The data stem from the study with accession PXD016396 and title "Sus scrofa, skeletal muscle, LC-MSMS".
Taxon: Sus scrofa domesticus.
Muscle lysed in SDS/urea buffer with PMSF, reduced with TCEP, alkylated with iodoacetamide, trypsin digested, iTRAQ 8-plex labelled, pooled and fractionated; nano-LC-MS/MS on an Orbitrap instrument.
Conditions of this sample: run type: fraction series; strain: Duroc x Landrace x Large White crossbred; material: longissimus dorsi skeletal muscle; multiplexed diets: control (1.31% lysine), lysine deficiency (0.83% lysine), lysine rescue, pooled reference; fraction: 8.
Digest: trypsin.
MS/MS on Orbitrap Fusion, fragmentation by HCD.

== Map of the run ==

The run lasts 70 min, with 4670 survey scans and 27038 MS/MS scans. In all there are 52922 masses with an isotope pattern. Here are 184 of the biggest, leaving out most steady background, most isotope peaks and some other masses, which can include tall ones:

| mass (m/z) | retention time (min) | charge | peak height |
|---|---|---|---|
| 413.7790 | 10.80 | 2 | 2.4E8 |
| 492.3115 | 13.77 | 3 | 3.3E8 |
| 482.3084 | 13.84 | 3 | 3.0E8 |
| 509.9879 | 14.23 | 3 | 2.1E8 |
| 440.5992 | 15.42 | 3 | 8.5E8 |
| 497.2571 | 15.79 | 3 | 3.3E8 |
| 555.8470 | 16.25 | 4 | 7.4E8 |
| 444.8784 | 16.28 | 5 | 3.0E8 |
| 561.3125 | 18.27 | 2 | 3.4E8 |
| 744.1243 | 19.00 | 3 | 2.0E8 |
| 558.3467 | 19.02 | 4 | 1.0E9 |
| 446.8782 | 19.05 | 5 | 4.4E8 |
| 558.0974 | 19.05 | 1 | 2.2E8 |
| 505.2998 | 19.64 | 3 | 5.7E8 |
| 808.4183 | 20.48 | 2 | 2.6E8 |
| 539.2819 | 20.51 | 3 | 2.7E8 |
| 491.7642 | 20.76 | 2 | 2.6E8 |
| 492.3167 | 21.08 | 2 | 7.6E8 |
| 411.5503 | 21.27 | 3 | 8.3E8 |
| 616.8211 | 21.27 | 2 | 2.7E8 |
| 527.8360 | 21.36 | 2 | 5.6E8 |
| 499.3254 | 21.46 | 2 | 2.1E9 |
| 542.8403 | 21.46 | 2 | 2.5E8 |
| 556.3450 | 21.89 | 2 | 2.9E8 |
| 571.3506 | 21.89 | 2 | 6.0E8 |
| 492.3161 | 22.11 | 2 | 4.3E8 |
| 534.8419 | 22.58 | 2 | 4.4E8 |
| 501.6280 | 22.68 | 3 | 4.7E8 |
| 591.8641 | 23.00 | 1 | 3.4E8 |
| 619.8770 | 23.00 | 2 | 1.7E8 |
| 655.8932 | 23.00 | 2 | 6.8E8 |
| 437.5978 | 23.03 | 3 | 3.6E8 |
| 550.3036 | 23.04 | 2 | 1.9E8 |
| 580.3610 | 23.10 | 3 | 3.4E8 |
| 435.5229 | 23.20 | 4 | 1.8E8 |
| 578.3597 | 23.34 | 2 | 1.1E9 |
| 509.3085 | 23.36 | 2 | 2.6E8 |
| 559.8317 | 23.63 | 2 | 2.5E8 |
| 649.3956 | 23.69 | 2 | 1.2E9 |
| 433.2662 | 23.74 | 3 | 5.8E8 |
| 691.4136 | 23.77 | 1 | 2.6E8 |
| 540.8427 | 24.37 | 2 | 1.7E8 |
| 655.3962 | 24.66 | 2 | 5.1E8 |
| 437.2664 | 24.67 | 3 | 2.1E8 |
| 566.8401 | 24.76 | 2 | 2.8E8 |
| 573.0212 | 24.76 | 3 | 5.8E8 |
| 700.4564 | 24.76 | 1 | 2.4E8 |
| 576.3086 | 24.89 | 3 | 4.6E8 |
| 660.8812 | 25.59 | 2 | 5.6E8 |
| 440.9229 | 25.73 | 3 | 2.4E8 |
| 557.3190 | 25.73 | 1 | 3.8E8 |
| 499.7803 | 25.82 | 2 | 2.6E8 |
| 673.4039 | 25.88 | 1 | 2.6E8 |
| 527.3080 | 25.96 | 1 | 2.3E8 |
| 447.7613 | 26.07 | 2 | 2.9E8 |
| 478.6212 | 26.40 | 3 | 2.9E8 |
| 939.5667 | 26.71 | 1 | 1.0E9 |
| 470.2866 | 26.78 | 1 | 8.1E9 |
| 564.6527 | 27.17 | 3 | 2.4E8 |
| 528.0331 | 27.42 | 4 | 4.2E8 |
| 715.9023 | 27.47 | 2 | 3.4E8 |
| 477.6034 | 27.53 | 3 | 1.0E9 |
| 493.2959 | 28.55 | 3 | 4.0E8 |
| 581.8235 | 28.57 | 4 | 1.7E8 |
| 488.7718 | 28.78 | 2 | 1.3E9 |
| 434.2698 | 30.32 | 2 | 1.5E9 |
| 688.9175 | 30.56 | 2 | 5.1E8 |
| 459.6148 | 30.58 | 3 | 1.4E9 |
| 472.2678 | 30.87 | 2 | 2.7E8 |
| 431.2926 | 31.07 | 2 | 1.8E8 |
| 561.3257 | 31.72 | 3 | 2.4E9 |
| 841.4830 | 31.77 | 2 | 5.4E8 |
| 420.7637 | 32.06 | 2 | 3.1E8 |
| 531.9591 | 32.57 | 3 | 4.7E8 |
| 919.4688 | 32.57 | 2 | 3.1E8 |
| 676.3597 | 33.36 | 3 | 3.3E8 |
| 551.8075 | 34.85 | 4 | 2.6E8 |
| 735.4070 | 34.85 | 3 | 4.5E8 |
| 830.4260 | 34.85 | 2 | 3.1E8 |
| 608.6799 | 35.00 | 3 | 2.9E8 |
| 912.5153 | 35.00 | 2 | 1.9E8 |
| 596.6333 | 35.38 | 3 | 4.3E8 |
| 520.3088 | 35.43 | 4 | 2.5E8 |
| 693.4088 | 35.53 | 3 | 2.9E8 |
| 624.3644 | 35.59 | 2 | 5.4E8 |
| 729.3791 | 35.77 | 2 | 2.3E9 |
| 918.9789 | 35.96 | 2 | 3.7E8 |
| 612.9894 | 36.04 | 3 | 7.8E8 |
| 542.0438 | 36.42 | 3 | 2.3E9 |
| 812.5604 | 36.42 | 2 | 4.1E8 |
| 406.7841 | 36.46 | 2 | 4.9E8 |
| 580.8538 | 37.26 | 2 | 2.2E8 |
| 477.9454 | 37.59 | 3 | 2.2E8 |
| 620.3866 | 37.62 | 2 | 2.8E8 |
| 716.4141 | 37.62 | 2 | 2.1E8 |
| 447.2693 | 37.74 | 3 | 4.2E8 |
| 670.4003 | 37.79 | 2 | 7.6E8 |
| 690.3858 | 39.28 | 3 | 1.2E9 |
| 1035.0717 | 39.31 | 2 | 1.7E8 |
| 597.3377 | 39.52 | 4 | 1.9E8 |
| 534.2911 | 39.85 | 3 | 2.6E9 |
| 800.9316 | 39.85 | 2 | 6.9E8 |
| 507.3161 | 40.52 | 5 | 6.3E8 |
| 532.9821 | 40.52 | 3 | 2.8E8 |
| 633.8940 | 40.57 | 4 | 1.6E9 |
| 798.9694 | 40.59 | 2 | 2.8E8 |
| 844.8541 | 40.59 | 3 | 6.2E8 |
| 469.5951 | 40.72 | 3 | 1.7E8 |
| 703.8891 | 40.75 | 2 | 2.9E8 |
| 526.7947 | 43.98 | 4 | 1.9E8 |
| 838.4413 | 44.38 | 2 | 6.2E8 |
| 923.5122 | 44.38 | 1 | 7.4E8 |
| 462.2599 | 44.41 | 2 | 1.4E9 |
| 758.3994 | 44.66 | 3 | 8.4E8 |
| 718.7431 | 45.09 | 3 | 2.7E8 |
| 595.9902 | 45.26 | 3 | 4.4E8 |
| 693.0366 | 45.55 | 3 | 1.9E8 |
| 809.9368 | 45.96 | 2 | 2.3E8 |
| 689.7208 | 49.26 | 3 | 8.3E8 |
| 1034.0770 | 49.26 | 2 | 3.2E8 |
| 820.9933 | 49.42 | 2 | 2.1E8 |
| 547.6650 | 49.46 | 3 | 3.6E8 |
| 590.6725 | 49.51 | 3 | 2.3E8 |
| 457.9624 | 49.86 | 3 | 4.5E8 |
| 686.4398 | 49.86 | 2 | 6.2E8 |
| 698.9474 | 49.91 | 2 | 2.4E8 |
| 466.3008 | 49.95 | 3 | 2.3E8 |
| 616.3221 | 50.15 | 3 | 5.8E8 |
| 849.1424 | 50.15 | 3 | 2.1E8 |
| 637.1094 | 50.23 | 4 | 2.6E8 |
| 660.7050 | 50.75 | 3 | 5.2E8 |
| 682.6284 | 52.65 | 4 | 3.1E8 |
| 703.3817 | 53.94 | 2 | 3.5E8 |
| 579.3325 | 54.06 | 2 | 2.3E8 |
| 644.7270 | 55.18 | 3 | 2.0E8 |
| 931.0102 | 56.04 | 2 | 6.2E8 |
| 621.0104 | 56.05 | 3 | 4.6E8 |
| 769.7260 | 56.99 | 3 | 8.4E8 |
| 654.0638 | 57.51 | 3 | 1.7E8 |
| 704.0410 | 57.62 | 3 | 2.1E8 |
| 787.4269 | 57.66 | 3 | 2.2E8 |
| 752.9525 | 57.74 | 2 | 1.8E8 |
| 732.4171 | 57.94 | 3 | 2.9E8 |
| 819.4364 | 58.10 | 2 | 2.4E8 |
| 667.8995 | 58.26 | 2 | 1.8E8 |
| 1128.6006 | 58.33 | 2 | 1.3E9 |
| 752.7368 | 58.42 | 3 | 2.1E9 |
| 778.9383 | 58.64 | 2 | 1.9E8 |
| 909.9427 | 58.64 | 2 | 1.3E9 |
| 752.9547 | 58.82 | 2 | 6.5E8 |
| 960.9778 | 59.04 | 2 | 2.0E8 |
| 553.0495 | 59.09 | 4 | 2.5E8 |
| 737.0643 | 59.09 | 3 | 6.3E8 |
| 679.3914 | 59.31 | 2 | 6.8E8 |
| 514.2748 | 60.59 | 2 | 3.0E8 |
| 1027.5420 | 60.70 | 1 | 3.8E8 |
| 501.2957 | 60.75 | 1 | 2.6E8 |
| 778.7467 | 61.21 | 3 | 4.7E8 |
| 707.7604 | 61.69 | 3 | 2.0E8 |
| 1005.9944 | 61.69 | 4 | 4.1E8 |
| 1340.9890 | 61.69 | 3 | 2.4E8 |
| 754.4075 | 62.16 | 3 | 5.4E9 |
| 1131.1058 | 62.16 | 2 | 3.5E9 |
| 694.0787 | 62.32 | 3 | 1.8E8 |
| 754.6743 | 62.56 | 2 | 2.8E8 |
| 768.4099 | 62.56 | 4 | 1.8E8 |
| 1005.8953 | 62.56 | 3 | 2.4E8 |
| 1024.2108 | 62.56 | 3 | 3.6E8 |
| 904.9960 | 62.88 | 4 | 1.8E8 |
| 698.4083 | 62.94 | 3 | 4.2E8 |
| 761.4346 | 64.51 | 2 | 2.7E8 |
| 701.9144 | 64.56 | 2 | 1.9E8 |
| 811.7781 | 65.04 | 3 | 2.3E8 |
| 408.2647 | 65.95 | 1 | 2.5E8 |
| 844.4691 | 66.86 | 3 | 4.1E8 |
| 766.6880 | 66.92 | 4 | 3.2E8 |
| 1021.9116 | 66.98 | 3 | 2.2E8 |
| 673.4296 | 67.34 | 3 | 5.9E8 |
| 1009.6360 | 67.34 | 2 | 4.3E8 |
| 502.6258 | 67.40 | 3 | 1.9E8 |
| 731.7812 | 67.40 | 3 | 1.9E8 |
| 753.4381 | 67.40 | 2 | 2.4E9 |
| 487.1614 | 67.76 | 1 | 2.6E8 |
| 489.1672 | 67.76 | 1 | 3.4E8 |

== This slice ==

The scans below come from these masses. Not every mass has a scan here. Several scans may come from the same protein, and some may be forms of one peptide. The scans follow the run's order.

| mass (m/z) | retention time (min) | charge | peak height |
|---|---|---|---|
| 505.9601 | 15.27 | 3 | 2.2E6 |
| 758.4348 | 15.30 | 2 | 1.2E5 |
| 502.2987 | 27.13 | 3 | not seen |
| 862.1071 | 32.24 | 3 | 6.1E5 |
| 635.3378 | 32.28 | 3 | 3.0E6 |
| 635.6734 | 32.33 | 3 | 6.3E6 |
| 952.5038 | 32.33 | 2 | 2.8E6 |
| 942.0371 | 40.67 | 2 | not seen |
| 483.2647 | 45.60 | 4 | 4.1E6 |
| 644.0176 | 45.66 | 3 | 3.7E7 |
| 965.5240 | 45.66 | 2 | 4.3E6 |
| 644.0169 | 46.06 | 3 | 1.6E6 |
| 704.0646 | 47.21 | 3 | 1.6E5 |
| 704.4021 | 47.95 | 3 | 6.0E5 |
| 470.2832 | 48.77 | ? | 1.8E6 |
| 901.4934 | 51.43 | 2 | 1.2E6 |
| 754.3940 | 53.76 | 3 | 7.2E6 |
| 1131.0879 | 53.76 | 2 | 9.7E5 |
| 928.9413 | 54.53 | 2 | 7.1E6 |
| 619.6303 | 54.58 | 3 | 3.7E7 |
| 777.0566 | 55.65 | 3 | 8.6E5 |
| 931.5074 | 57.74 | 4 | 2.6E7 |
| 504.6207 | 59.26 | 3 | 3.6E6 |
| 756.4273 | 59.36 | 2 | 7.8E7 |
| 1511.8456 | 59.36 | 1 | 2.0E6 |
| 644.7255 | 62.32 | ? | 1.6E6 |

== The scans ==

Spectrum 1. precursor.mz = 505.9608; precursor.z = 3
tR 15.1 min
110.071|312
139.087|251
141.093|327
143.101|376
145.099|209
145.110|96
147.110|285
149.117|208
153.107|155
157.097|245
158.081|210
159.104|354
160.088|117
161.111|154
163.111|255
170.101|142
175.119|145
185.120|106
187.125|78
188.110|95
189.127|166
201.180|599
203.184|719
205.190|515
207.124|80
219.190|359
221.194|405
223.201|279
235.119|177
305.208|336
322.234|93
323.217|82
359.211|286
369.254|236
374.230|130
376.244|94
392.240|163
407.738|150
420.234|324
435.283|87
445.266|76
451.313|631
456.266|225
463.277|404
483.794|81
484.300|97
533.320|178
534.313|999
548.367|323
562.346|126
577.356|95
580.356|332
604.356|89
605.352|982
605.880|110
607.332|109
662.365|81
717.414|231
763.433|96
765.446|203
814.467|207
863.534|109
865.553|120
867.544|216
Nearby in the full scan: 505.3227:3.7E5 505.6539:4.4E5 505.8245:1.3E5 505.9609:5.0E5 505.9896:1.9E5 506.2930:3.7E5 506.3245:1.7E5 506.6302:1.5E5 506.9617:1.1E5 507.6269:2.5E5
Proposed peptide: [iTRAQ8plex]-SAAAPPHEK[iTRAQ8plex] - 99%
Protein: Calpastatin (CAST, P12675)
Ion assignments:
* 110.071 = imm. H
* 305.208 = intact tag
* 359.211 = y3++
* 392.240 = b1
* 407.738 = y4++
* 435.283 = a2
* 445.266 = b2-H2O
* 451.313 = y1
* 456.266 = y5++
* 463.277 = b2
* 534.313 = b3
* 562.346 = y2-H2O
* 577.356 = a4
* 580.356 = y2
* 605.352 = b4
* 717.414 = y3
* 814.467 = y4

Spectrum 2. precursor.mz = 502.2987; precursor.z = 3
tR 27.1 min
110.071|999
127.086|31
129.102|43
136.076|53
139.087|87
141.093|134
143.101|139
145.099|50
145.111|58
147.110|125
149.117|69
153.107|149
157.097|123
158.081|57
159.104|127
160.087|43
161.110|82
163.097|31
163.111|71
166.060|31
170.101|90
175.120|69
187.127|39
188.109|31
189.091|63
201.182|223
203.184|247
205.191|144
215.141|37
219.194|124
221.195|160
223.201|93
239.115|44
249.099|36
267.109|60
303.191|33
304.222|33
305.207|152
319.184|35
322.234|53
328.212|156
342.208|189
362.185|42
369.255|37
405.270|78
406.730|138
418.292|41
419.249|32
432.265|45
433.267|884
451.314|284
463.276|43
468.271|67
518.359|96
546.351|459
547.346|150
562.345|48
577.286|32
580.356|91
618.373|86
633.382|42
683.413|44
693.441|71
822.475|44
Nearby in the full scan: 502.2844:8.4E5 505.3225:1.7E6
Proposed peptide: [iTRAQ8plex]-QIHELEK[iTRAQ8plex] - 85%; else anything else - 15%
Protein: a variant or close relative of Myosin-1 (MYH1, Q9TV61)
Ion assignments:
* 110.071 = imm. H
* 342.208 = b3++
* 405.270 = a1
* 406.730 = b4++
* 433.267 = b1
* 451.314 = y1
* 463.276 = b5++
* 518.359 = a2
* 546.351 = b2
* 562.345 = y2-H2O
* 580.356 = y2
* 683.413 = b3
* 693.441 = y3
* 822.475 = y4

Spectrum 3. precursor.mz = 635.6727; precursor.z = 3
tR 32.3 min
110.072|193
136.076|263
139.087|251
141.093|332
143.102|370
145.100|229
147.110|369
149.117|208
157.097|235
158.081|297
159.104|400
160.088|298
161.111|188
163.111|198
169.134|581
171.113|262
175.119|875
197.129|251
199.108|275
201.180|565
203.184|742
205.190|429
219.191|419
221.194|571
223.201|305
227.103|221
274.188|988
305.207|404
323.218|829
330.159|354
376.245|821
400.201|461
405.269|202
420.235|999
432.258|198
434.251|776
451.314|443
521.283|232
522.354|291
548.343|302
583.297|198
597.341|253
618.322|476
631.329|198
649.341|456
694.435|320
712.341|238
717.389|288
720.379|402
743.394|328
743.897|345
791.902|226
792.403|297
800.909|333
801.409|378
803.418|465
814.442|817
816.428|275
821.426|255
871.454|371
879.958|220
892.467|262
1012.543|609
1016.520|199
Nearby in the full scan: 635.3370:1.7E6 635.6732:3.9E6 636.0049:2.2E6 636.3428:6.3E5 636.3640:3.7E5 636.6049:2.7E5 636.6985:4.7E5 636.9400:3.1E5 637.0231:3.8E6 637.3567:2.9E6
Proposed peptide: [iTRAQ8plex]-ESQATAPTPVGEAVSR with an M+1 precursor - 99%
Protein: Calpastatin (CAST, P12675)
Ion assignments:
* 175.119 = y1
* 432.258 = y4
* 434.251 = b1
* 521.283 = b2
* 618.322 = y6
* 631.329 = b3-H2O
* 649.341 = b3
* 717.389 = y7
* 720.379 = b4
* 803.418 = b5-H2O
* 814.442 = y8
* 821.426 = b5
* 892.467 = b6
* 1012.543 = y10

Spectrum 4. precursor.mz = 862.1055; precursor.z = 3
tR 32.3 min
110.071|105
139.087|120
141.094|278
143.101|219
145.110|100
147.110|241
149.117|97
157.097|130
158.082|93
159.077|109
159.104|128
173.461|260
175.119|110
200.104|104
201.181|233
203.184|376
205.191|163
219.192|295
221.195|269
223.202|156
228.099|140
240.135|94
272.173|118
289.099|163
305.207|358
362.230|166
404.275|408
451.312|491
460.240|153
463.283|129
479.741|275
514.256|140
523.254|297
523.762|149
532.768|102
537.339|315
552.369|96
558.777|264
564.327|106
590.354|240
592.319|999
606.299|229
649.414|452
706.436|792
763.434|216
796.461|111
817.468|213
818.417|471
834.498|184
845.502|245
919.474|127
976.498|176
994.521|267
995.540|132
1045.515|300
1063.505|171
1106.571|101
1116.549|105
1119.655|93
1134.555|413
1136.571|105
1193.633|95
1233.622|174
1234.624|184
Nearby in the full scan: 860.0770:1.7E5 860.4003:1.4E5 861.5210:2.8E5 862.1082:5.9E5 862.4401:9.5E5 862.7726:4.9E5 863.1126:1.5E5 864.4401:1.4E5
Proposed peptide: [iTRAQ8plex]-GTEPETGSAVSAAQC[Carbamidomethyl]QGPTK[iTRAQ8plex] - 99%
Protein: Translation initiation factor eIF2B subunit delta (A0A480PK66)
Ion assignments:
* 159.077 = internal-TG
* 200.104 = internal-AQ
* 362.230 = b1
* 451.312 = y1
* 463.283 = b2
* 552.369 = y2
* 564.327 = a3
* 592.319 = b3
* 649.414 = y3
* 706.436 = y4
* 817.468 = y5-NH3
* 818.417 = b5
* 834.498 = y5
* 919.474 = b6
* 976.498 = b7
* 994.521 = y6
* 1045.515 = b8-H2O
* 1063.505 = b8
* 1116.549 = b9-H2O
* 1134.555 = b9
* 1193.633 = y8
* 1233.622 = b10
* 1234.624 = b10 M+1

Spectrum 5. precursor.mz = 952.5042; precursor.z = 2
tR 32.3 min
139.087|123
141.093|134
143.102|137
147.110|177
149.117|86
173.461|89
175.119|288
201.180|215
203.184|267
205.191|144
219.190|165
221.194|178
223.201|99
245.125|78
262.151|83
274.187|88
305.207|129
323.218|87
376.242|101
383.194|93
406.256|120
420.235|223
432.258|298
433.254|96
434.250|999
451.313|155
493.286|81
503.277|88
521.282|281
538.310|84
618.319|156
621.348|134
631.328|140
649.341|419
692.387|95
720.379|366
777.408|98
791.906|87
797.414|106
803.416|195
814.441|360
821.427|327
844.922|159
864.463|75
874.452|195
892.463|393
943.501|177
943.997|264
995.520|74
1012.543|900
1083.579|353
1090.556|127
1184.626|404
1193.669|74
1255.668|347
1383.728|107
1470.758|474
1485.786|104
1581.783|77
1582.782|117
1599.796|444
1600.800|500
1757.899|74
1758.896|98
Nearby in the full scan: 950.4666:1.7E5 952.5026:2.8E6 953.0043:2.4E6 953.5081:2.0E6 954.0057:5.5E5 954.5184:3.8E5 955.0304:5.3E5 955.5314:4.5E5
Proposed peptide: [iTRAQ8plex]-ESQATAPTPVGEAVSR - 99%
Protein: Calpastatin (CAST, P12675)
Ion assignments:
* 175.119 = y1
* 245.125 = y2-NH3
* 262.151 = y2
* 383.194 = internal-PVGE
* 406.256 = a1
* 432.258 = y4
* 434.250 = b1
* 493.286 = a2
* 503.277 = b2-H2O
* 521.282 = b2
* 618.319 = y6
* 621.348 = a3
* 631.328 = b3-H2O
* 649.341 = b3
* 692.387 = a4
* 720.379 = b4
* 797.414 = y8-NH3
* 803.416 = b5-H2O
* 814.441 = y8
* 821.427 = b5
* 874.452 = b6-H2O
* 892.463 = b6
* 943.501 = prec-H2O++
* 943.997 = prec-NH3++
* 995.520 = y10-NH3
* 1012.543 = y10
* 1083.579 = y11
* 1090.556 = b8
* 1184.626 = y12
* 1255.668 = y13
* 1383.728 = y14
* 1470.758 = y15

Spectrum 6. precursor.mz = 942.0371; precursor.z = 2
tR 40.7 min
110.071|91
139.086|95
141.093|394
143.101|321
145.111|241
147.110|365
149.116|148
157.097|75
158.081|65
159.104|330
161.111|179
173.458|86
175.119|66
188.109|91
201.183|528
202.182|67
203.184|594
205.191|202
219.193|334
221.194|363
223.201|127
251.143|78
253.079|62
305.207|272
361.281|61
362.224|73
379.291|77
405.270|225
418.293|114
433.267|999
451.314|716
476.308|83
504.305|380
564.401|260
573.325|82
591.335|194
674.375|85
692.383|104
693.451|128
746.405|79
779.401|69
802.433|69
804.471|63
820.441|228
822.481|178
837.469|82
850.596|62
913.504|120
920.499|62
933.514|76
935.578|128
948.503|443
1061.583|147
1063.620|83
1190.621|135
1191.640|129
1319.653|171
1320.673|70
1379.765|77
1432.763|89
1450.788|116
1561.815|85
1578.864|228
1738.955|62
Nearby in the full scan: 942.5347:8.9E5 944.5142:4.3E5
Proposed peptide: [iTRAQ8plex]-QASTQQIEELK[iTRAQ8plex] - 99%
Protein: a variant or close relative of Myosin-1 (MYH1, Q9TV61)
Ion assignments:
* 405.270 = a1
* 433.267 = b1
* 451.314 = y1
* 476.308 = a2
* 504.305 = b2
* 564.401 = y2
* 573.325 = b3-H2O
* 591.335 = b3
* 674.375 = b4-H2O
* 692.383 = b4
* 693.451 = y3
* 802.433 = b5-H2O
* 804.471 = y4-H2O
* 820.441 = b5
* 822.481 = y4
* 920.499 = a6
* 933.514 = prec-NH3++
* 935.578 = y5
* 948.503 = b6
* 1061.583 = b7
* 1063.620 = y6
* 1190.621 = b8
* 1319.653 = b9
* 1379.765 = y9
* 1432.763 = b10
* 1450.788 = y10

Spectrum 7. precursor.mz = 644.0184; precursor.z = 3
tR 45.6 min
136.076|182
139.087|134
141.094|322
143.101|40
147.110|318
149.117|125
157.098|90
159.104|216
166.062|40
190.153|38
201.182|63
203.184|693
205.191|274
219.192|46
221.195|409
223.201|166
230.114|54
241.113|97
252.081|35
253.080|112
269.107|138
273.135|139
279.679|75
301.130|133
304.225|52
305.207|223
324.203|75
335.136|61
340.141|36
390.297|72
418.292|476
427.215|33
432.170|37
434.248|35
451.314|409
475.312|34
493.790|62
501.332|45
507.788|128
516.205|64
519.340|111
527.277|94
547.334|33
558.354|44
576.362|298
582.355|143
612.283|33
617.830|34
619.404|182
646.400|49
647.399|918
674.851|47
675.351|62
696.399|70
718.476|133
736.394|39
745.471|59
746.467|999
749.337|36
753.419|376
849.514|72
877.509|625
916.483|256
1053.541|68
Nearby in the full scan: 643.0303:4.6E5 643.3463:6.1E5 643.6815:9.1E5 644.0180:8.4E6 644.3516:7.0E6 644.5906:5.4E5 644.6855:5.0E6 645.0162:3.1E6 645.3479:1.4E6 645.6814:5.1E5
Proposed peptide: [iTRAQ8plex]-LTGAVMHYGNMK[iTRAQ8plex] - 99%
Protein: a variant or close relative of Myosin-1 (MYH1, Q9TV61)
Ion assignments:
* 136.076 = imm. Y
* 230.114 = internal-TGA
* 241.113 = internal-MH-CO
* 269.107 = internal-MH
* 273.135 = internal-HY-CO
* 301.130 = internal-HY
* 335.136 = internal-YGN
* 390.297 = a1
* 418.292 = b1
* 432.170 = internal-MHY
* 451.314 = y1
* 501.332 = b2-H2O
* 507.788 = b7++
* 519.340 = b2
* 527.277 = y6++
* 558.354 = b3-H2O
* 576.362 = b3
* 582.355 = y2
* 617.830 = b9++
* 619.404 = a4
* 647.399 = b4
* 674.851 = b10++
* 675.351 = b10++ M+1
* 696.399 = y3
* 718.476 = a5
* 736.394 = y4-NH3
* 746.467 = b5
* 753.419 = y4
* 849.514 = a6
* 877.509 = b6
* 916.483 = y5
* 1053.541 = y6

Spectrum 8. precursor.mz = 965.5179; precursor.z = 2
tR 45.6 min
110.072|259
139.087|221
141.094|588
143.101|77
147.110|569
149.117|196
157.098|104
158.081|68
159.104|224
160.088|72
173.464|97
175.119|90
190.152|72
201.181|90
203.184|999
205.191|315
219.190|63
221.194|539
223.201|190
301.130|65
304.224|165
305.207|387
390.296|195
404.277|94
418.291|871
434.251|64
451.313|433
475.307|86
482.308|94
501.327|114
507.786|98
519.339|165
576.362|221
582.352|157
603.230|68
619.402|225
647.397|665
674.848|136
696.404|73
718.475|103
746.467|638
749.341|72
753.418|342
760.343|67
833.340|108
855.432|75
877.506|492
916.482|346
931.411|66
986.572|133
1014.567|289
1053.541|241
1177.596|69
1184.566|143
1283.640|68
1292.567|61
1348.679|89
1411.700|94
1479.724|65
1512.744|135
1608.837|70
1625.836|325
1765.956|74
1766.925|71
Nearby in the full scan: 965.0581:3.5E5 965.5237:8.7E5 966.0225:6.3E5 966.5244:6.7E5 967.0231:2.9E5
The same neutral mass as scan 7, in a different charge state and at about the same time. Shared peaks include scan 7's b7++, b10++, y1, y2, y3, y4, y5 and y6.
Proposed peptide: [iTRAQ8plex]-LTGAVMHYGNMK[iTRAQ8plex] - 99%
Protein: a variant or close relative of Myosin-1 (MYH1, Q9TV61)
Ion assignments:
* 110.072 = imm. H
* 390.296 = a1
* 418.291 = b1
* 451.313 = y1
* 501.327 = b2-H2O
* 507.786 = b7++
* 519.339 = b2
* 576.362 = b3
* 582.352 = y2
* 619.402 = a4
* 647.397 = b4
* 674.848 = b10++
* 696.404 = y3
* 718.475 = a5
* 746.467 = b5
* 753.418 = y4
* 877.506 = b6
* 916.482 = y5
* 986.572 = a7
* 1014.567 = b7
* 1053.541 = y6
* 1184.566 = y7
* 1283.640 = y8
* 1348.679 = b10
* 1411.700 = y10
* 1479.724 = b11
* 1512.744 = y11

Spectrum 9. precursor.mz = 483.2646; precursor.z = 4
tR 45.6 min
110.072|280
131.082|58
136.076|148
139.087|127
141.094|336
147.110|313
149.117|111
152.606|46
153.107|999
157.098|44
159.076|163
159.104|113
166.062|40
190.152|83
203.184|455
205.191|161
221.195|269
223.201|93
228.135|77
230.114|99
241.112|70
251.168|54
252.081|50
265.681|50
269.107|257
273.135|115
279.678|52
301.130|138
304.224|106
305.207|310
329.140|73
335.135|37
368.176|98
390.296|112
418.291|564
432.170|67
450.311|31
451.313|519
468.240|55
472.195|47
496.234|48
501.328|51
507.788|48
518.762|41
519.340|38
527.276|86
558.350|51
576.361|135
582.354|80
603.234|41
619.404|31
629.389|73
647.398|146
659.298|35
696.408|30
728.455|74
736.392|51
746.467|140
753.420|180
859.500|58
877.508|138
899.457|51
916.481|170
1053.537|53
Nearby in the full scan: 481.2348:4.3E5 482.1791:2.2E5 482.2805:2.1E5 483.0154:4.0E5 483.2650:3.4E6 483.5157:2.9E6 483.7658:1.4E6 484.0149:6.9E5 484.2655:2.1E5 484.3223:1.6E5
Same neutral mass as scan 7, in a different charge state and at about the same time. The peaks in common include scan 7's b6, b7++, y1, y2, y4, y5, y6 and y6++.
Proposed peptide: [iTRAQ8plex]-LTGAVMHYGNMK[iTRAQ8plex] - 99%
Protein: a variant or close relative of Myosin-1 (MYH1, Q9TV61)
Ion assignments:
* 110.072 = imm. H
* 136.076 = imm. Y
* 228.135 = internal-GAV
* 230.114 = internal-TGA
* 335.135 = internal-YGN
* 368.176 = internal-VMH
* 390.296 = a1
* 418.291 = b1
* 432.170 = internal-MHY
* 451.313 = y1
* 501.328 = b2-H2O
* 507.788 = b7++
* 518.762 = y6-NH3++
* 519.340 = b2
* 527.276 = y6++
* 558.350 = b3-H2O
* 576.361 = b3
* 582.354 = y2
* 619.404 = a4
* 629.389 = b4-H2O
* 647.398 = b4
* 728.455 = b5-H2O
* 736.392 = y4-NH3
* 746.467 = b5
* 753.420 = y4
* 859.500 = b6-H2O
* 877.508 = b6
* 899.457 = y5-NH3
* 916.481 = y5
* 1053.537 = y6

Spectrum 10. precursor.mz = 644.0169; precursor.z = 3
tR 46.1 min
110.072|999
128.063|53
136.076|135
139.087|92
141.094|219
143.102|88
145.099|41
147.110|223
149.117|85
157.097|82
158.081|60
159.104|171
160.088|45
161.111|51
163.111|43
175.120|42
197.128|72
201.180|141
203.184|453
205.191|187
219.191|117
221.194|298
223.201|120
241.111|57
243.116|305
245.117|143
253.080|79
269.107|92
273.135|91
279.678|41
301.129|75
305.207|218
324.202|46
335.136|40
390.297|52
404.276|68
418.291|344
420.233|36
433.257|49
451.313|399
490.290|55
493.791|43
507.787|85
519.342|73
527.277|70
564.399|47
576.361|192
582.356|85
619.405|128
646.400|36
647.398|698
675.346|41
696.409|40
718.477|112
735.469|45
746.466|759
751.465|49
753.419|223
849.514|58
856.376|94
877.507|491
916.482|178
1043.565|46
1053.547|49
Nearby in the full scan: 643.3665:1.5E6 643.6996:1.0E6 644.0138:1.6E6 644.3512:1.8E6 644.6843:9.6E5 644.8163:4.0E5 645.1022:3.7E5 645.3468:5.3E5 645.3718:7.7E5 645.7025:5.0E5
The same neutral mass as scan 9, at another charge and at about the same time. Recurring here: scan 9's b6, b7++, y1, y2, y4, y5, y6 and y6++.
Proposed peptide: [iTRAQ8plex]-LTGAVMHYGNMK[iTRAQ8plex] - 99%
Protein: a variant or close relative of Myosin-1 (MYH1, Q9TV61)
Ion assignments:
* 110.072 = imm. H
* 136.076 = imm. Y
* 241.111 = internal-MH-CO
* 269.107 = internal-MH
* 273.135 = internal-HY-CO
* 301.129 = internal-HY
* 335.136 = internal-YGN
* 390.297 = a1
* 418.291 = b1
* 451.313 = y1
* 507.787 = b7++
* 519.342 = b2
* 527.277 = y6++
* 576.361 = b3
* 582.356 = y2
* 619.405 = a4
* 647.398 = b4
* 718.477 = a5
* 746.466 = b5
* 753.419 = y4
* 849.514 = a6
* 877.507 = b6
* 916.482 = y5
* 1053.547 = y6

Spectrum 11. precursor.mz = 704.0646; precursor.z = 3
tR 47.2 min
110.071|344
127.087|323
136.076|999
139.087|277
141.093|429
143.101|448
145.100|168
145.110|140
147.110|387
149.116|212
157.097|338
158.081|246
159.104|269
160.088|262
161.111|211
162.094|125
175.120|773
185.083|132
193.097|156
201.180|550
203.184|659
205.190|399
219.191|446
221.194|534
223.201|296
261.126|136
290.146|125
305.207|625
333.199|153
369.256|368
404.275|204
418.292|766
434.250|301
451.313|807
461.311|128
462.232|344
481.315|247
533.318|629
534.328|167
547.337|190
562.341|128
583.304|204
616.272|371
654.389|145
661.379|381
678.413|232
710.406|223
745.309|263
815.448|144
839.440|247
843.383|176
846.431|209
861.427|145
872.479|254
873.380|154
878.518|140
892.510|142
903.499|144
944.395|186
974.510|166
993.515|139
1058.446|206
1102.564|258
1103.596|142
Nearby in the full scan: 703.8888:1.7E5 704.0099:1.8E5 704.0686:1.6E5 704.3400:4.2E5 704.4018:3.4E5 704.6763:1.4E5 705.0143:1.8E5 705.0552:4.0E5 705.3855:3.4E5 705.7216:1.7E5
Proposed peptide: [iTRAQ8plex]-K[iTRAQ8plex]IAEQELLDASER - 90%
Protein: a variant or close relative of Myosin-1 (MYH1, Q9TV61)
Ion assignments:
* 175.120 = y1
* 369.256 = b1++
* 462.232 = y4
* 654.389 = b6++

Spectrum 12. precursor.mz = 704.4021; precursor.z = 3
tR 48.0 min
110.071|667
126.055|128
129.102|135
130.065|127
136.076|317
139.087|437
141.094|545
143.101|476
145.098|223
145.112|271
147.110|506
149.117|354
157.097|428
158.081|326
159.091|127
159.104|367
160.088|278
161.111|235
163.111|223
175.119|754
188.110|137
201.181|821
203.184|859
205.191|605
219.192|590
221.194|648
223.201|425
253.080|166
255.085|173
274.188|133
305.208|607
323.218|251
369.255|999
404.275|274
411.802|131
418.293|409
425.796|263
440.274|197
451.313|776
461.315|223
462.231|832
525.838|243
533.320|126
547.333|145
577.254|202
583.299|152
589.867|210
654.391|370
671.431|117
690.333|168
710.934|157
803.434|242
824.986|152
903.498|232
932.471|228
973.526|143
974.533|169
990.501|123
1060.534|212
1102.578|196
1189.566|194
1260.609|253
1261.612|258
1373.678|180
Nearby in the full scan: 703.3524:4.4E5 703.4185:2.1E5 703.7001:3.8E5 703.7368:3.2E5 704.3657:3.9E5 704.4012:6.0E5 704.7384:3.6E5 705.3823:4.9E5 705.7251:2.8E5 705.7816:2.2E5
Proposed peptide: [iTRAQ8plex]-K[iTRAQ8plex]IAEQELLDASER with an M+1 precursor - 99%
Protein: a variant or close relative of Myosin-1 (MYH1, Q9TV61)
Ion assignments:
* 175.119 = y1
* 369.255 = b1++
* 425.796 = b2++
* 461.315 = b3++
* 462.231 = y4
* 525.838 = b4++
* 577.254 = y5
* 589.867 = b5++
* 654.391 = b6++
* 690.333 = y6
* 710.934 = b7++
* 803.434 = y7
* 824.986 = b9++
* 932.471 = y8
* 1060.534 = y9
* 1189.566 = y10
* 1260.609 = y11
* 1261.612 = y11 M+1
* 1373.678 = y12

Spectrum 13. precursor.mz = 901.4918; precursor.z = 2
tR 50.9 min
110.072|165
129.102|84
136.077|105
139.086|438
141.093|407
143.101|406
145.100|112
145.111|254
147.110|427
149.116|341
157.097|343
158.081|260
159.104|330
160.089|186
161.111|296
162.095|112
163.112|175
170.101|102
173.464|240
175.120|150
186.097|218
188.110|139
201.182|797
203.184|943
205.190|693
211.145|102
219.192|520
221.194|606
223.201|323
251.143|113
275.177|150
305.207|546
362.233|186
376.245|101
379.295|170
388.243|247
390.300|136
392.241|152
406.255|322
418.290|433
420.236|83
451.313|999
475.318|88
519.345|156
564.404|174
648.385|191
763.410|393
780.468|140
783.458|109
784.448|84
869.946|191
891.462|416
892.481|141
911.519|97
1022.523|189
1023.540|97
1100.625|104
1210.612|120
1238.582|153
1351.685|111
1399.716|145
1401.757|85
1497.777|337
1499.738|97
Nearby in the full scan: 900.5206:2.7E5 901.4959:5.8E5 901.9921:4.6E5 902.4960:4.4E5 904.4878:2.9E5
Proposed peptide: [iTRAQ8plex]-TLEDQMSELK[iTRAQ8plex] - 99%
Protein: a variant or close relative of Myosin-1 (MYH1, Q9TV61)
Ion assignments:
* 406.255 = b1
* 451.313 = y1
* 519.345 = b2
* 564.404 = y2
* 648.385 = b3
* 763.410 = b4
* 780.468 = y4
* 891.462 = b5
* 892.481 = prec-H2O++
* 911.519 = y5
* 1022.523 = b6
* 1238.582 = b8
* 1351.685 = b9

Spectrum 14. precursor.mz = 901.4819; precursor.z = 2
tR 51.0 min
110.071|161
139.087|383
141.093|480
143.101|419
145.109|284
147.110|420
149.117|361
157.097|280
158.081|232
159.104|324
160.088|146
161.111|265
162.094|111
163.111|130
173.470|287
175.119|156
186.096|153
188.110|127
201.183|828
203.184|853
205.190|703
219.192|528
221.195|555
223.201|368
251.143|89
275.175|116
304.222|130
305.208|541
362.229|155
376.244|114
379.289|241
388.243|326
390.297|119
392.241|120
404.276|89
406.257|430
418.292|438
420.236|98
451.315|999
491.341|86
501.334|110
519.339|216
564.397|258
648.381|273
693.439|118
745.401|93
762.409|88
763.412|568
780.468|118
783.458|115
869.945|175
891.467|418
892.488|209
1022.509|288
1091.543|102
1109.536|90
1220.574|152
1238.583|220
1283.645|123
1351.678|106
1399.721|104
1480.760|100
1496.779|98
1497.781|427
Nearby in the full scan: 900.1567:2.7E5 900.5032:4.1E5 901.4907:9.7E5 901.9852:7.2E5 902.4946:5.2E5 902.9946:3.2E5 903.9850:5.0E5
Same precursor as scan 13 and at about the same time. Shared peaks include scan 13's b4, b5, b6, b8, b9, y1, y2 and y4.
Proposed peptide: [iTRAQ8plex]-TLEDQMSELK[iTRAQ8plex] - 90%
Protein: a variant or close relative of Myosin-1 (MYH1, Q9TV61)
Ion assignments:
* 305.208 = intact tag
* 406.257 = b1
* 451.315 = y1
* 491.341 = a2
* 501.334 = b2-H2O
* 519.339 = b2
* 564.397 = y2
* 648.381 = b3
* 693.439 = y3
* 745.401 = b4-H2O
* 763.412 = b4
* 780.468 = y4
* 891.467 = b5
* 892.488 = prec-H2O++
* 1022.509 = b6
* 1091.543 = b7-H2O
* 1109.536 = b7
* 1220.574 = b8-H2O
* 1238.583 = b8
* 1283.645 = y8
* 1351.678 = b9

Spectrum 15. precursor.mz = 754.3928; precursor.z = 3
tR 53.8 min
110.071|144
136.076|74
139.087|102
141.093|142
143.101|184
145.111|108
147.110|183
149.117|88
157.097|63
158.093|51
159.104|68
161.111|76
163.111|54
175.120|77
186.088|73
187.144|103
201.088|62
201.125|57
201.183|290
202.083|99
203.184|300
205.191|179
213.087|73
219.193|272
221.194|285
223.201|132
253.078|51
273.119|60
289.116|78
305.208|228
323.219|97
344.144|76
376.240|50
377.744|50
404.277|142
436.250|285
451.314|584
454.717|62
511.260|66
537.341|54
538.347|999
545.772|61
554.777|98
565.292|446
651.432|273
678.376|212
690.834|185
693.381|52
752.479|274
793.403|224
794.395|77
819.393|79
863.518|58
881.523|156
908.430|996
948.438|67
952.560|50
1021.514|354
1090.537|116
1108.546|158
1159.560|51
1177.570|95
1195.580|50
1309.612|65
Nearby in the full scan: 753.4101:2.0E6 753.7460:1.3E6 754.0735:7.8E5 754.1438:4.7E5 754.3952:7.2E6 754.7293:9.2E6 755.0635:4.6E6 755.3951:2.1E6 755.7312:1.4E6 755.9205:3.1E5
Proposed peptide: [iTRAQ8plex]-MEIDDLSSNAETISK[iTRAQ8plex] - 99%
Protein: a variant or close relative of Myosin-1 (MYH1, Q9TV61)
Ion assignments:
* 158.093 = internal-NA-CO
* 186.088 = internal-NA
* 201.088 = internal-AE
* 202.083 = internal-SN
* 273.119 = internal-SNA
* 289.116 = internal-SSN
* 344.144 = internal-IDD
* 436.250 = b1
* 451.314 = y1
* 538.347 = y2
* 565.292 = b2
* 651.432 = y3
* 678.376 = b3
* 752.479 = y4
* 793.403 = b4
* 863.518 = y5-H2O
* 881.523 = y5
* 908.430 = b5
* 952.560 = y6
* 1021.514 = b6
* 1090.537 = b7-H2O
* 1108.546 = b7
* 1177.570 = b8-H2O
* 1195.580 = b8
* 1309.612 = b9

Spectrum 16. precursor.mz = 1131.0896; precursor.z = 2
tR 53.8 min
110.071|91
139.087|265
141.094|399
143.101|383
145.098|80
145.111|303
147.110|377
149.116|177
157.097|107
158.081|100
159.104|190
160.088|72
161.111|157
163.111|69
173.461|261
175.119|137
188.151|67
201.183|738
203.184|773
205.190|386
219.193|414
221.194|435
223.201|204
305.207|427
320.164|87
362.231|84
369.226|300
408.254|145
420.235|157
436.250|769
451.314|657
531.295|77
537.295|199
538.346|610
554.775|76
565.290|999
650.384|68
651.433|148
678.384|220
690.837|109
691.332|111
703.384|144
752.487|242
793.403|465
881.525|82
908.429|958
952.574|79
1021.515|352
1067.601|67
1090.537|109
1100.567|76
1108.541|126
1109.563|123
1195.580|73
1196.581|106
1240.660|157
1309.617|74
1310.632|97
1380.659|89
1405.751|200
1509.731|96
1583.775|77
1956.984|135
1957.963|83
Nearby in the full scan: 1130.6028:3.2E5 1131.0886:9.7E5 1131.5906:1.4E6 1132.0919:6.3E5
Same neutral mass as scan 15, in a different charge state and at about the same time. The peaks in common include that scan's b8, b9, y1, y2, y3, y4, y5 and y6.
Proposed peptide: [iTRAQ8plex]-MEIDDLSSNAETISK[iTRAQ8plex] - 99%
Protein: a variant or close relative of Myosin-1 (MYH1, Q9TV61)
Ion assignments:
* 408.254 = a1
* 436.250 = b1
* 451.314 = y1
* 537.295 = a2
* 538.346 = y2
* 565.290 = b2
* 650.384 = a3
* 651.433 = y3
* 678.384 = b3
* 752.487 = y4
* 793.403 = b4
* 881.525 = y5
* 908.429 = b5
* 952.574 = y6
* 1021.515 = b6
* 1090.537 = b7-H2O
* 1108.541 = b7
* 1195.580 = b8
* 1196.581 = b8 M+1
* 1240.660 = y9
* 1309.617 = b9
* 1380.659 = b10
* 1583.775 = y12

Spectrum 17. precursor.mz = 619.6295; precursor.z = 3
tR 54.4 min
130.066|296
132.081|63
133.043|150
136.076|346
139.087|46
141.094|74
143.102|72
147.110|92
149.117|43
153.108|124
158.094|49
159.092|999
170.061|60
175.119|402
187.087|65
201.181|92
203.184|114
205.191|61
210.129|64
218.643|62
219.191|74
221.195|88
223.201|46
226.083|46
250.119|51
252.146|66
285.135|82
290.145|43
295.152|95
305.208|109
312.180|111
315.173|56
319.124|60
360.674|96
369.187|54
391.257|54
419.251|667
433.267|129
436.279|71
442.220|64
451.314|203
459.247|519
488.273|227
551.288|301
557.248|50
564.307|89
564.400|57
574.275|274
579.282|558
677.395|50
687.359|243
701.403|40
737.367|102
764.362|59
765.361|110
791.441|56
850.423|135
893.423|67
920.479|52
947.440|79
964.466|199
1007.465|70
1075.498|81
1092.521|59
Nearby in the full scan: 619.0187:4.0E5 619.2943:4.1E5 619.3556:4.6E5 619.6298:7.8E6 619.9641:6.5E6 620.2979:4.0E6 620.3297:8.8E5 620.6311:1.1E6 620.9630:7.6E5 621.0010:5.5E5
Proposed peptide: [iTRAQ8plex]-NC[Carbamidomethyl]WQNYLDFHR - 99%
Protein: Cytochrome c oxidase subunit 6B1 (Q7M358)
Ion assignments:
* 133.043 = imm. C(cam)
* 136.076 = imm. Y
* 158.094 = y1-NH3
* 159.092 = imm. W
* 175.119 = y1
* 285.135 = internal-FH
* 295.152 = y2-NH3
* 312.180 = y2
* 391.257 = a1
* 419.251 = b1
* 442.220 = y3-NH3
* 459.247 = y3
* 551.288 = a2
* 557.248 = y4-NH3
* 574.275 = y4
* 579.282 = b2
* 687.359 = y5
* 737.367 = a3
* 765.361 = b3
* 850.423 = y6
* 893.423 = b4
* 947.440 = y7-NH3
* 964.466 = y7
* 1007.465 = b5
* 1075.498 = y8-NH3
* 1092.521 = y8

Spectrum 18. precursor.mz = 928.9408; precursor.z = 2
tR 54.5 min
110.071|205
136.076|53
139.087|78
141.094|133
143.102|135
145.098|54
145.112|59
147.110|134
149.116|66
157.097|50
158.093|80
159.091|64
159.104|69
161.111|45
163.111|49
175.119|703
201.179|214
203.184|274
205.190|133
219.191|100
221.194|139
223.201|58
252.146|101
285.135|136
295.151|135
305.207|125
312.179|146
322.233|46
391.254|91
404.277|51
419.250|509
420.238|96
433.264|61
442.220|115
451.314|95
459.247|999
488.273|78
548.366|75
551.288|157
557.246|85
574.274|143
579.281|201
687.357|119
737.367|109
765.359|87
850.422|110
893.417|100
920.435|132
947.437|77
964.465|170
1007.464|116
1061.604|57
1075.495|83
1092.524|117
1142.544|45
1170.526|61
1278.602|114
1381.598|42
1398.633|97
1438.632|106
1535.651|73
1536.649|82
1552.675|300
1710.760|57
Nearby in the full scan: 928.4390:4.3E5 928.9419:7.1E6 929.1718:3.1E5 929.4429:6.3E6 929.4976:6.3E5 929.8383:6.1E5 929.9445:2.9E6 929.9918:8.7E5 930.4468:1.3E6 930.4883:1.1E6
Same neutral mass as scan 17, in a different charge state and at about the same time. Recurring here: that scan's y1, y2, y3, y4, y5, y6, y7 and y8.
Proposed peptide: [iTRAQ8plex]-NC[Carbamidomethyl]WQNYLDFHR - 99%
Protein: Cytochrome c oxidase subunit 6B1 (Q7M358)
Ion assignments:
* 110.071 = imm. H
* 136.076 = imm. Y
* 158.093 = y1-NH3
* 159.091 = imm. W
* 175.119 = y1
* 285.135 = internal-FH
* 295.151 = y2-NH3
* 312.179 = y2
* 419.250 = b1
* 442.220 = y3-NH3
* 459.247 = y3
* 551.288 = a2
* 557.246 = y4-NH3
* 574.274 = y4
* 579.281 = b2
* 687.357 = y5
* 737.367 = a3
* 765.359 = b3
* 850.422 = y6
* 893.417 = b4
* 920.435 = prec-NH3++
* 947.437 = y7-NH3
* 964.465 = y7
* 1007.464 = b5
* 1075.495 = y8-NH3
* 1092.524 = y8
* 1170.526 = b6
* 1278.602 = y9
* 1381.598 = b8-NH3
* 1398.633 = b8
* 1438.632 = y10

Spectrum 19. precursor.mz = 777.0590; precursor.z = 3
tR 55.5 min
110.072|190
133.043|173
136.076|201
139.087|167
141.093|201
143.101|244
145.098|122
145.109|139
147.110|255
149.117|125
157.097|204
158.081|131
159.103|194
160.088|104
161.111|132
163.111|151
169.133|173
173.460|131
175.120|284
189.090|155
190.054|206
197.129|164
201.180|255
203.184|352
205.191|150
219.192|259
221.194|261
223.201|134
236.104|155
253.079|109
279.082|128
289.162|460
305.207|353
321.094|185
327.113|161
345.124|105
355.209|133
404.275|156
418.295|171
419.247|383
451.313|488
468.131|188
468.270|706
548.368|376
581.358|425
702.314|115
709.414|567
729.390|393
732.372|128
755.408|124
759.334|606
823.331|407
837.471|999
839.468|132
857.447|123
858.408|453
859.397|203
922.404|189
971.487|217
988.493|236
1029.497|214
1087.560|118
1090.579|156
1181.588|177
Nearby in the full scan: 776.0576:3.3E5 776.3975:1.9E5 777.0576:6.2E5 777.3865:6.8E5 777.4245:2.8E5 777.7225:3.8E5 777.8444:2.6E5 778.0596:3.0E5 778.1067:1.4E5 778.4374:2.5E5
Proposed peptide: [iTRAQ8plex]-YLQQPSC[Carbamidomethyl]LLVGTNM[Oxidation]DNR - 99%
Protein: Glycerol-3-phosphate phosphatase (A0A4X1VW71)
Ion assignments:
* 133.043 = imm. C(cam)
* 136.076 = imm. Y
* 175.120 = y1
* 289.162 = y2
* 327.113 = internal-PSC[Carbamidomethyl]-H2O
* 345.124 = internal-PSC[Carbamidomethyl]
* 468.270 = b1
* 581.358 = b2
* 702.314 = y6-CH4SO
* 709.414 = b3
* 759.334 = y7-CH4SO
* 823.331 = y7
* 837.471 = b4
* 858.408 = y8-CH4SO
* 922.404 = y8
* 971.487 = y9-CH4SO
* 1181.588 = b7

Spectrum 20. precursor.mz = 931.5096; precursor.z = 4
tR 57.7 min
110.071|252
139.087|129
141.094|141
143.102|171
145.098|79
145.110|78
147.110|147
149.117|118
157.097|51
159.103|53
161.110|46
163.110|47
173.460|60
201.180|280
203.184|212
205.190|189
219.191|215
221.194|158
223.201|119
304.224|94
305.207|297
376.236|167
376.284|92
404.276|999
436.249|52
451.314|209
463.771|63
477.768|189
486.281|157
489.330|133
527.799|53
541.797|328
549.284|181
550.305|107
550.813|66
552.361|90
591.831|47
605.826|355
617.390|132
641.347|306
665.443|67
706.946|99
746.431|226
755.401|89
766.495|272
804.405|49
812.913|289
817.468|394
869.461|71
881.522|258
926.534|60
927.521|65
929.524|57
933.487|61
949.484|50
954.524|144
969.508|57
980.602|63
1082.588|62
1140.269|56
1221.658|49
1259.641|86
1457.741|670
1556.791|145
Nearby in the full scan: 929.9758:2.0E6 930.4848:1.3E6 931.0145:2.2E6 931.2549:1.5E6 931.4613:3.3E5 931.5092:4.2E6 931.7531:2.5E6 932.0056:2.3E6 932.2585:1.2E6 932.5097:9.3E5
Proposed peptide: [iTRAQ8plex]-ALQEAHQQTLDDLQAEEDK[iTRAQ8plex]VNSLSK[iTRAQ8plex] - 90%
Protein: a variant or close relative of Myosin-1 (MYH1, Q9TV61)
Ion assignments:
* 110.071 = imm. H
* 451.314 = y1
* 477.768 = b6++
* 489.330 = b2
* 541.797 = b7++
* 605.826 = b8++
* 617.390 = b3
* 746.431 = b4
* 817.468 = b5
* 926.534 = a6
* 954.524 = b6
* 969.508 = y20+++
* 1082.588 = b7

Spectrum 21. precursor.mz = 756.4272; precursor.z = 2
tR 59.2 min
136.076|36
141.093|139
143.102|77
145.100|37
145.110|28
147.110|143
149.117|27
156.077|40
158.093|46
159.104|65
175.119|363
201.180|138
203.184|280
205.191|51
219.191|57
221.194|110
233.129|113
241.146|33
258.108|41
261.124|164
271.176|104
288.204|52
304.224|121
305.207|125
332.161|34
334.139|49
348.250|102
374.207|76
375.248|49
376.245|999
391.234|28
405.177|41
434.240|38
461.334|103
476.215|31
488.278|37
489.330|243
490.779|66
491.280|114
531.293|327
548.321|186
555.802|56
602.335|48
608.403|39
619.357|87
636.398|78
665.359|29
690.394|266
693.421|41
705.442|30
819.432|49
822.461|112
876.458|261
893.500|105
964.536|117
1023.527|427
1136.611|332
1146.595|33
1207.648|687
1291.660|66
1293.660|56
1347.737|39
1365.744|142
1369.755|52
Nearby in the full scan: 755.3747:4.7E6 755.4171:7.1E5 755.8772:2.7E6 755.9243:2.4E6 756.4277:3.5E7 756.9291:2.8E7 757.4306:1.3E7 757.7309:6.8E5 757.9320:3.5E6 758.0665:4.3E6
Proposed peptide: [iTRAQ8plex]-AIFGEAAPYLR - 99%
Protein: Myosin-1 (MYH1, Q9TV61) (or a close relative)
Ion assignments:
* 136.076 = imm. Y
* 158.093 = y1-NH3
* 175.119 = y1
* 233.129 = internal-PY-CO
* 258.108 = internal-GEA
* 261.124 = internal-PY
* 271.176 = y2-NH3
* 288.204 = y2
* 332.161 = internal-APY
* 334.139 = internal-FGE
* 348.250 = a1
* 374.207 = internal-PYL
* 376.245 = b1
* 405.177 = internal-FGEA
* 434.240 = y3-NH3
* 461.334 = a2
* 489.330 = b2
* 531.293 = y4-NH3
* 548.321 = y4
* 602.335 = y5-NH3
* 608.403 = a3
* 619.357 = y5
* 636.398 = b3
* 690.394 = y6
* 693.421 = b4
* 819.432 = y7
* 822.461 = b5
* 876.458 = y8
* 893.500 = b6
* 964.536 = b7
* 1023.527 = y9
* 1136.611 = y10

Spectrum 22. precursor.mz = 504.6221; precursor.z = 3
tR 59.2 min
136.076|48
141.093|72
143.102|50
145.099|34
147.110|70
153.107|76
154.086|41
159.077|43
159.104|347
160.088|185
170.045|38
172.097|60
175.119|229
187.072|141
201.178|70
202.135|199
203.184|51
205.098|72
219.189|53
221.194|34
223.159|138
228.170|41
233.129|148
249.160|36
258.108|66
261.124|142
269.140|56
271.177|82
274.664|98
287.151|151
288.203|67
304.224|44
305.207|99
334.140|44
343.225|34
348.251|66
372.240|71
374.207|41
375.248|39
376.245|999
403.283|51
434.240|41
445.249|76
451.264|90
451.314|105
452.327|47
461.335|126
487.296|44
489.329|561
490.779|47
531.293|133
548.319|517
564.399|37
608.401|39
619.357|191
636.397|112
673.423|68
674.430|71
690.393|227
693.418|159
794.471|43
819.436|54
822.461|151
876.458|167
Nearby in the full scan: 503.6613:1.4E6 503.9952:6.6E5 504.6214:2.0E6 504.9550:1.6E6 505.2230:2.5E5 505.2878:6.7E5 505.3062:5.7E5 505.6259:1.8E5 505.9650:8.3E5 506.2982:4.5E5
Same neutral mass as scan 21, at another charge and at about the same time. Recurring here: scan 21's b5, y1, y2, y4, y5, y6, y7 and y8.
Proposed peptide: [iTRAQ8plex]-AIFGEAAPYLR - 99%
Protein: Myosin-1 (MYH1, Q9TV61) (or a close relative)
Ion assignments:
* 136.076 = imm. Y
* 159.077 = internal-GE-CO
* 175.119 = y1
* 187.072 = internal-GE
* 205.098 = internal-FG
* 233.129 = internal-PY-CO
* 258.108 = internal-GEA
* 261.124 = internal-PY
* 271.177 = y2-NH3
* 274.664 = y4++
* 288.203 = y2
* 334.140 = internal-FGE
* 348.251 = a1
* 374.207 = internal-PYL
* 434.240 = y3-NH3
* 451.264 = y3
* 461.335 = a2
* 489.329 = b2
* 531.293 = y4-NH3
* 548.319 = y4
* 608.401 = a3
* 619.357 = y5
* 636.397 = b3
* 690.393 = y6
* 693.418 = b4
* 794.471 = a5
* 819.436 = y7
* 822.461 = b5
* 876.458 = y8

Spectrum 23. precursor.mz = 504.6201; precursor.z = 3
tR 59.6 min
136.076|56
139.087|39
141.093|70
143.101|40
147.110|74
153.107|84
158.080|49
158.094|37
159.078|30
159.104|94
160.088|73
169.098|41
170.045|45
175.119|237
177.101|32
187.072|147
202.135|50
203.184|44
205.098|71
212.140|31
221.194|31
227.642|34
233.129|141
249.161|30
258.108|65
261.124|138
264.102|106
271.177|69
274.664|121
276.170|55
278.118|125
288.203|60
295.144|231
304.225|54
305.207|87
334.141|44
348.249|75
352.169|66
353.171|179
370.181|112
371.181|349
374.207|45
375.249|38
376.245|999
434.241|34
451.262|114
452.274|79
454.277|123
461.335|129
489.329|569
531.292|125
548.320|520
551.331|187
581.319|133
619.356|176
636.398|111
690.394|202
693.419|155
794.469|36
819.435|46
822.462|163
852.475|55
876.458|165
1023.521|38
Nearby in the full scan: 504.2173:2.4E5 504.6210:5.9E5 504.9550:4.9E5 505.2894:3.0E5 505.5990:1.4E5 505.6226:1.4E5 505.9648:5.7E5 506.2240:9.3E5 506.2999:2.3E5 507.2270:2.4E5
Same neutral mass as scan 21, at another charge and at about the same time. The peaks in common include scan 21's y1, y2, y4, y5, y6, y7, y8 and y9.
Proposed peptide: [iTRAQ8plex]-AIFGEAAPYLR - 99%
Protein: Myosin-1 (MYH1, Q9TV61) (or a close relative)
Ion assignments:
* 136.076 = imm. Y
* 158.094 = y1-NH3
* 159.078 = internal-GE-CO
* 169.098 = internal-AP
* 175.119 = y1
* 177.101 = internal-FG-CO
* 187.072 = internal-GE
* 205.098 = internal-FG
* 233.129 = internal-PY-CO
* 258.108 = internal-GEA
* 261.124 = internal-PY
* 271.177 = y2-NH3
* 274.664 = y4++
* 288.203 = y2
* 334.141 = internal-FGE
* 348.249 = a1
* 374.207 = internal-PYL
* 376.245 = b1
* 434.241 = y3-NH3
* 451.262 = y3
* 461.335 = a2
* 489.329 = b2
* 531.292 = y4-NH3
* 548.320 = y4
* 619.356 = y5
* 636.398 = b3
* 690.394 = y6
* 693.419 = b4
* 794.469 = a5
* 819.435 = y7
* 822.462 = b5
* 876.458 = y8
* 1023.521 = y9

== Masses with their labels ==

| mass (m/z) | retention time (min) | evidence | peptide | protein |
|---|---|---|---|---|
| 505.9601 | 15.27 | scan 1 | [iTRAQ8plex]-SAAAPPHEK[iTRAQ8plex] | CAST |
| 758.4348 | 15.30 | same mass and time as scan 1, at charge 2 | [iTRAQ8plex]-SAAAPPHEK[iTRAQ8plex] | CAST |
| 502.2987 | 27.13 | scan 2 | [iTRAQ8plex]-QIHELEK[iTRAQ8plex] | a variant or close relative of MYH1 |
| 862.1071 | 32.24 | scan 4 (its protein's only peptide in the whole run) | [iTRAQ8plex]-GTEPETGSAVSAAQC[Carbamidomethyl]QGPTK[iTRAQ8plex] | Translation initiation factor eIF2B subunit delta (A0A480PK66) (rests on one peptide) |
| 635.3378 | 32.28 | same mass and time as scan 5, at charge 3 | [iTRAQ8plex]-ESQATAPTPVGEAVSR | CAST |
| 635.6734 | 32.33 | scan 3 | [iTRAQ8plex]-ESQATAPTPVGEAVSR with an M+1 precursor | CAST |
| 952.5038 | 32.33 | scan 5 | [iTRAQ8plex]-ESQATAPTPVGEAVSR | CAST |
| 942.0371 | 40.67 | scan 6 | [iTRAQ8plex]-QASTQQIEELK[iTRAQ8plex] | a variant or close relative of MYH1 |
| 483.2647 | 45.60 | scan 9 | [iTRAQ8plex]-LTGAVMHYGNMK[iTRAQ8plex] | a variant or close relative of MYH1 |
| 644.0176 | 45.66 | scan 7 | [iTRAQ8plex]-LTGAVMHYGNMK[iTRAQ8plex] | a variant or close relative of MYH1 |
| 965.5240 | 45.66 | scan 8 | [iTRAQ8plex]-LTGAVMHYGNMK[iTRAQ8plex] | a variant or close relative of MYH1 |
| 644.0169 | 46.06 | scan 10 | [iTRAQ8plex]-LTGAVMHYGNMK[iTRAQ8plex] | a variant or close relative of MYH1 |
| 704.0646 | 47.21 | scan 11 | [iTRAQ8plex]-K[iTRAQ8plex]IAEQELLDASER | a variant or close relative of MYH1 |
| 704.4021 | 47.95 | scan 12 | [iTRAQ8plex]-K[iTRAQ8plex]IAEQELLDASER with an M+1 precursor | a variant or close relative of MYH1 |
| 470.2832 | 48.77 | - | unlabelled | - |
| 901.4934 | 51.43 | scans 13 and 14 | [iTRAQ8plex]-TLEDQMSELK[iTRAQ8plex] | a variant or close relative of MYH1 |
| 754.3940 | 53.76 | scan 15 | [iTRAQ8plex]-MEIDDLSSNAETISK[iTRAQ8plex] | a variant or close relative of MYH1 |
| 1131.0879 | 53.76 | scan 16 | [iTRAQ8plex]-MEIDDLSSNAETISK[iTRAQ8plex] | a variant or close relative of MYH1 |
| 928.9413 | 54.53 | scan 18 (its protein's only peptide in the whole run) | [iTRAQ8plex]-NC[Carbamidomethyl]WQNYLDFHR | Cytochrome c oxidase subunit 6B1 (Q7M358) (rests on one peptide) |
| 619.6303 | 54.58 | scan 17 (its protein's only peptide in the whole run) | [iTRAQ8plex]-NC[Carbamidomethyl]WQNYLDFHR | Cytochrome c oxidase subunit 6B1 (Q7M358) (rests on one peptide) |
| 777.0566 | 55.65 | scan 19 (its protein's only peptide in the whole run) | [iTRAQ8plex]-YLQQPSC[Carbamidomethyl]LLVGTNM[Oxidation]DNR | Glycerol-3-phosphate phosphatase (A0A4X1VW71) (rests on one peptide) |
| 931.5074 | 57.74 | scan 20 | [iTRAQ8plex]-ALQEAHQQTLDDLQAEEDK[iTRAQ8plex]VNSLSK[iTRAQ8plex] | a variant or close relative of MYH1 |
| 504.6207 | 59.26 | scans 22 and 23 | [iTRAQ8plex]-AIFGEAAPYLR | MYH1 (or a close relative) |
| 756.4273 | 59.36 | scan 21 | [iTRAQ8plex]-AIFGEAAPYLR | MYH1 (or a close relative) |
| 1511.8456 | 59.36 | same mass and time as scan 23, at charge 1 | [iTRAQ8plex]-AIFGEAAPYLR | MYH1 (or a close relative) |
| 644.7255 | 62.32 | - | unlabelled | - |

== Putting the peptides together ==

- Scans 1, 3 and 5: 2 peptides of Calpastatin (CAST, P12675). These scans cover residues 272-280 and 397-412 of its 713 residues.
- Scans 2, 6, 7, 8, 9, 10, 11, 12, 13, 14, 15, 16, 20, 21, 22 and 23: 8 peptides of Myosin-1 (MYH1, Q9TV61) or of its close relatives.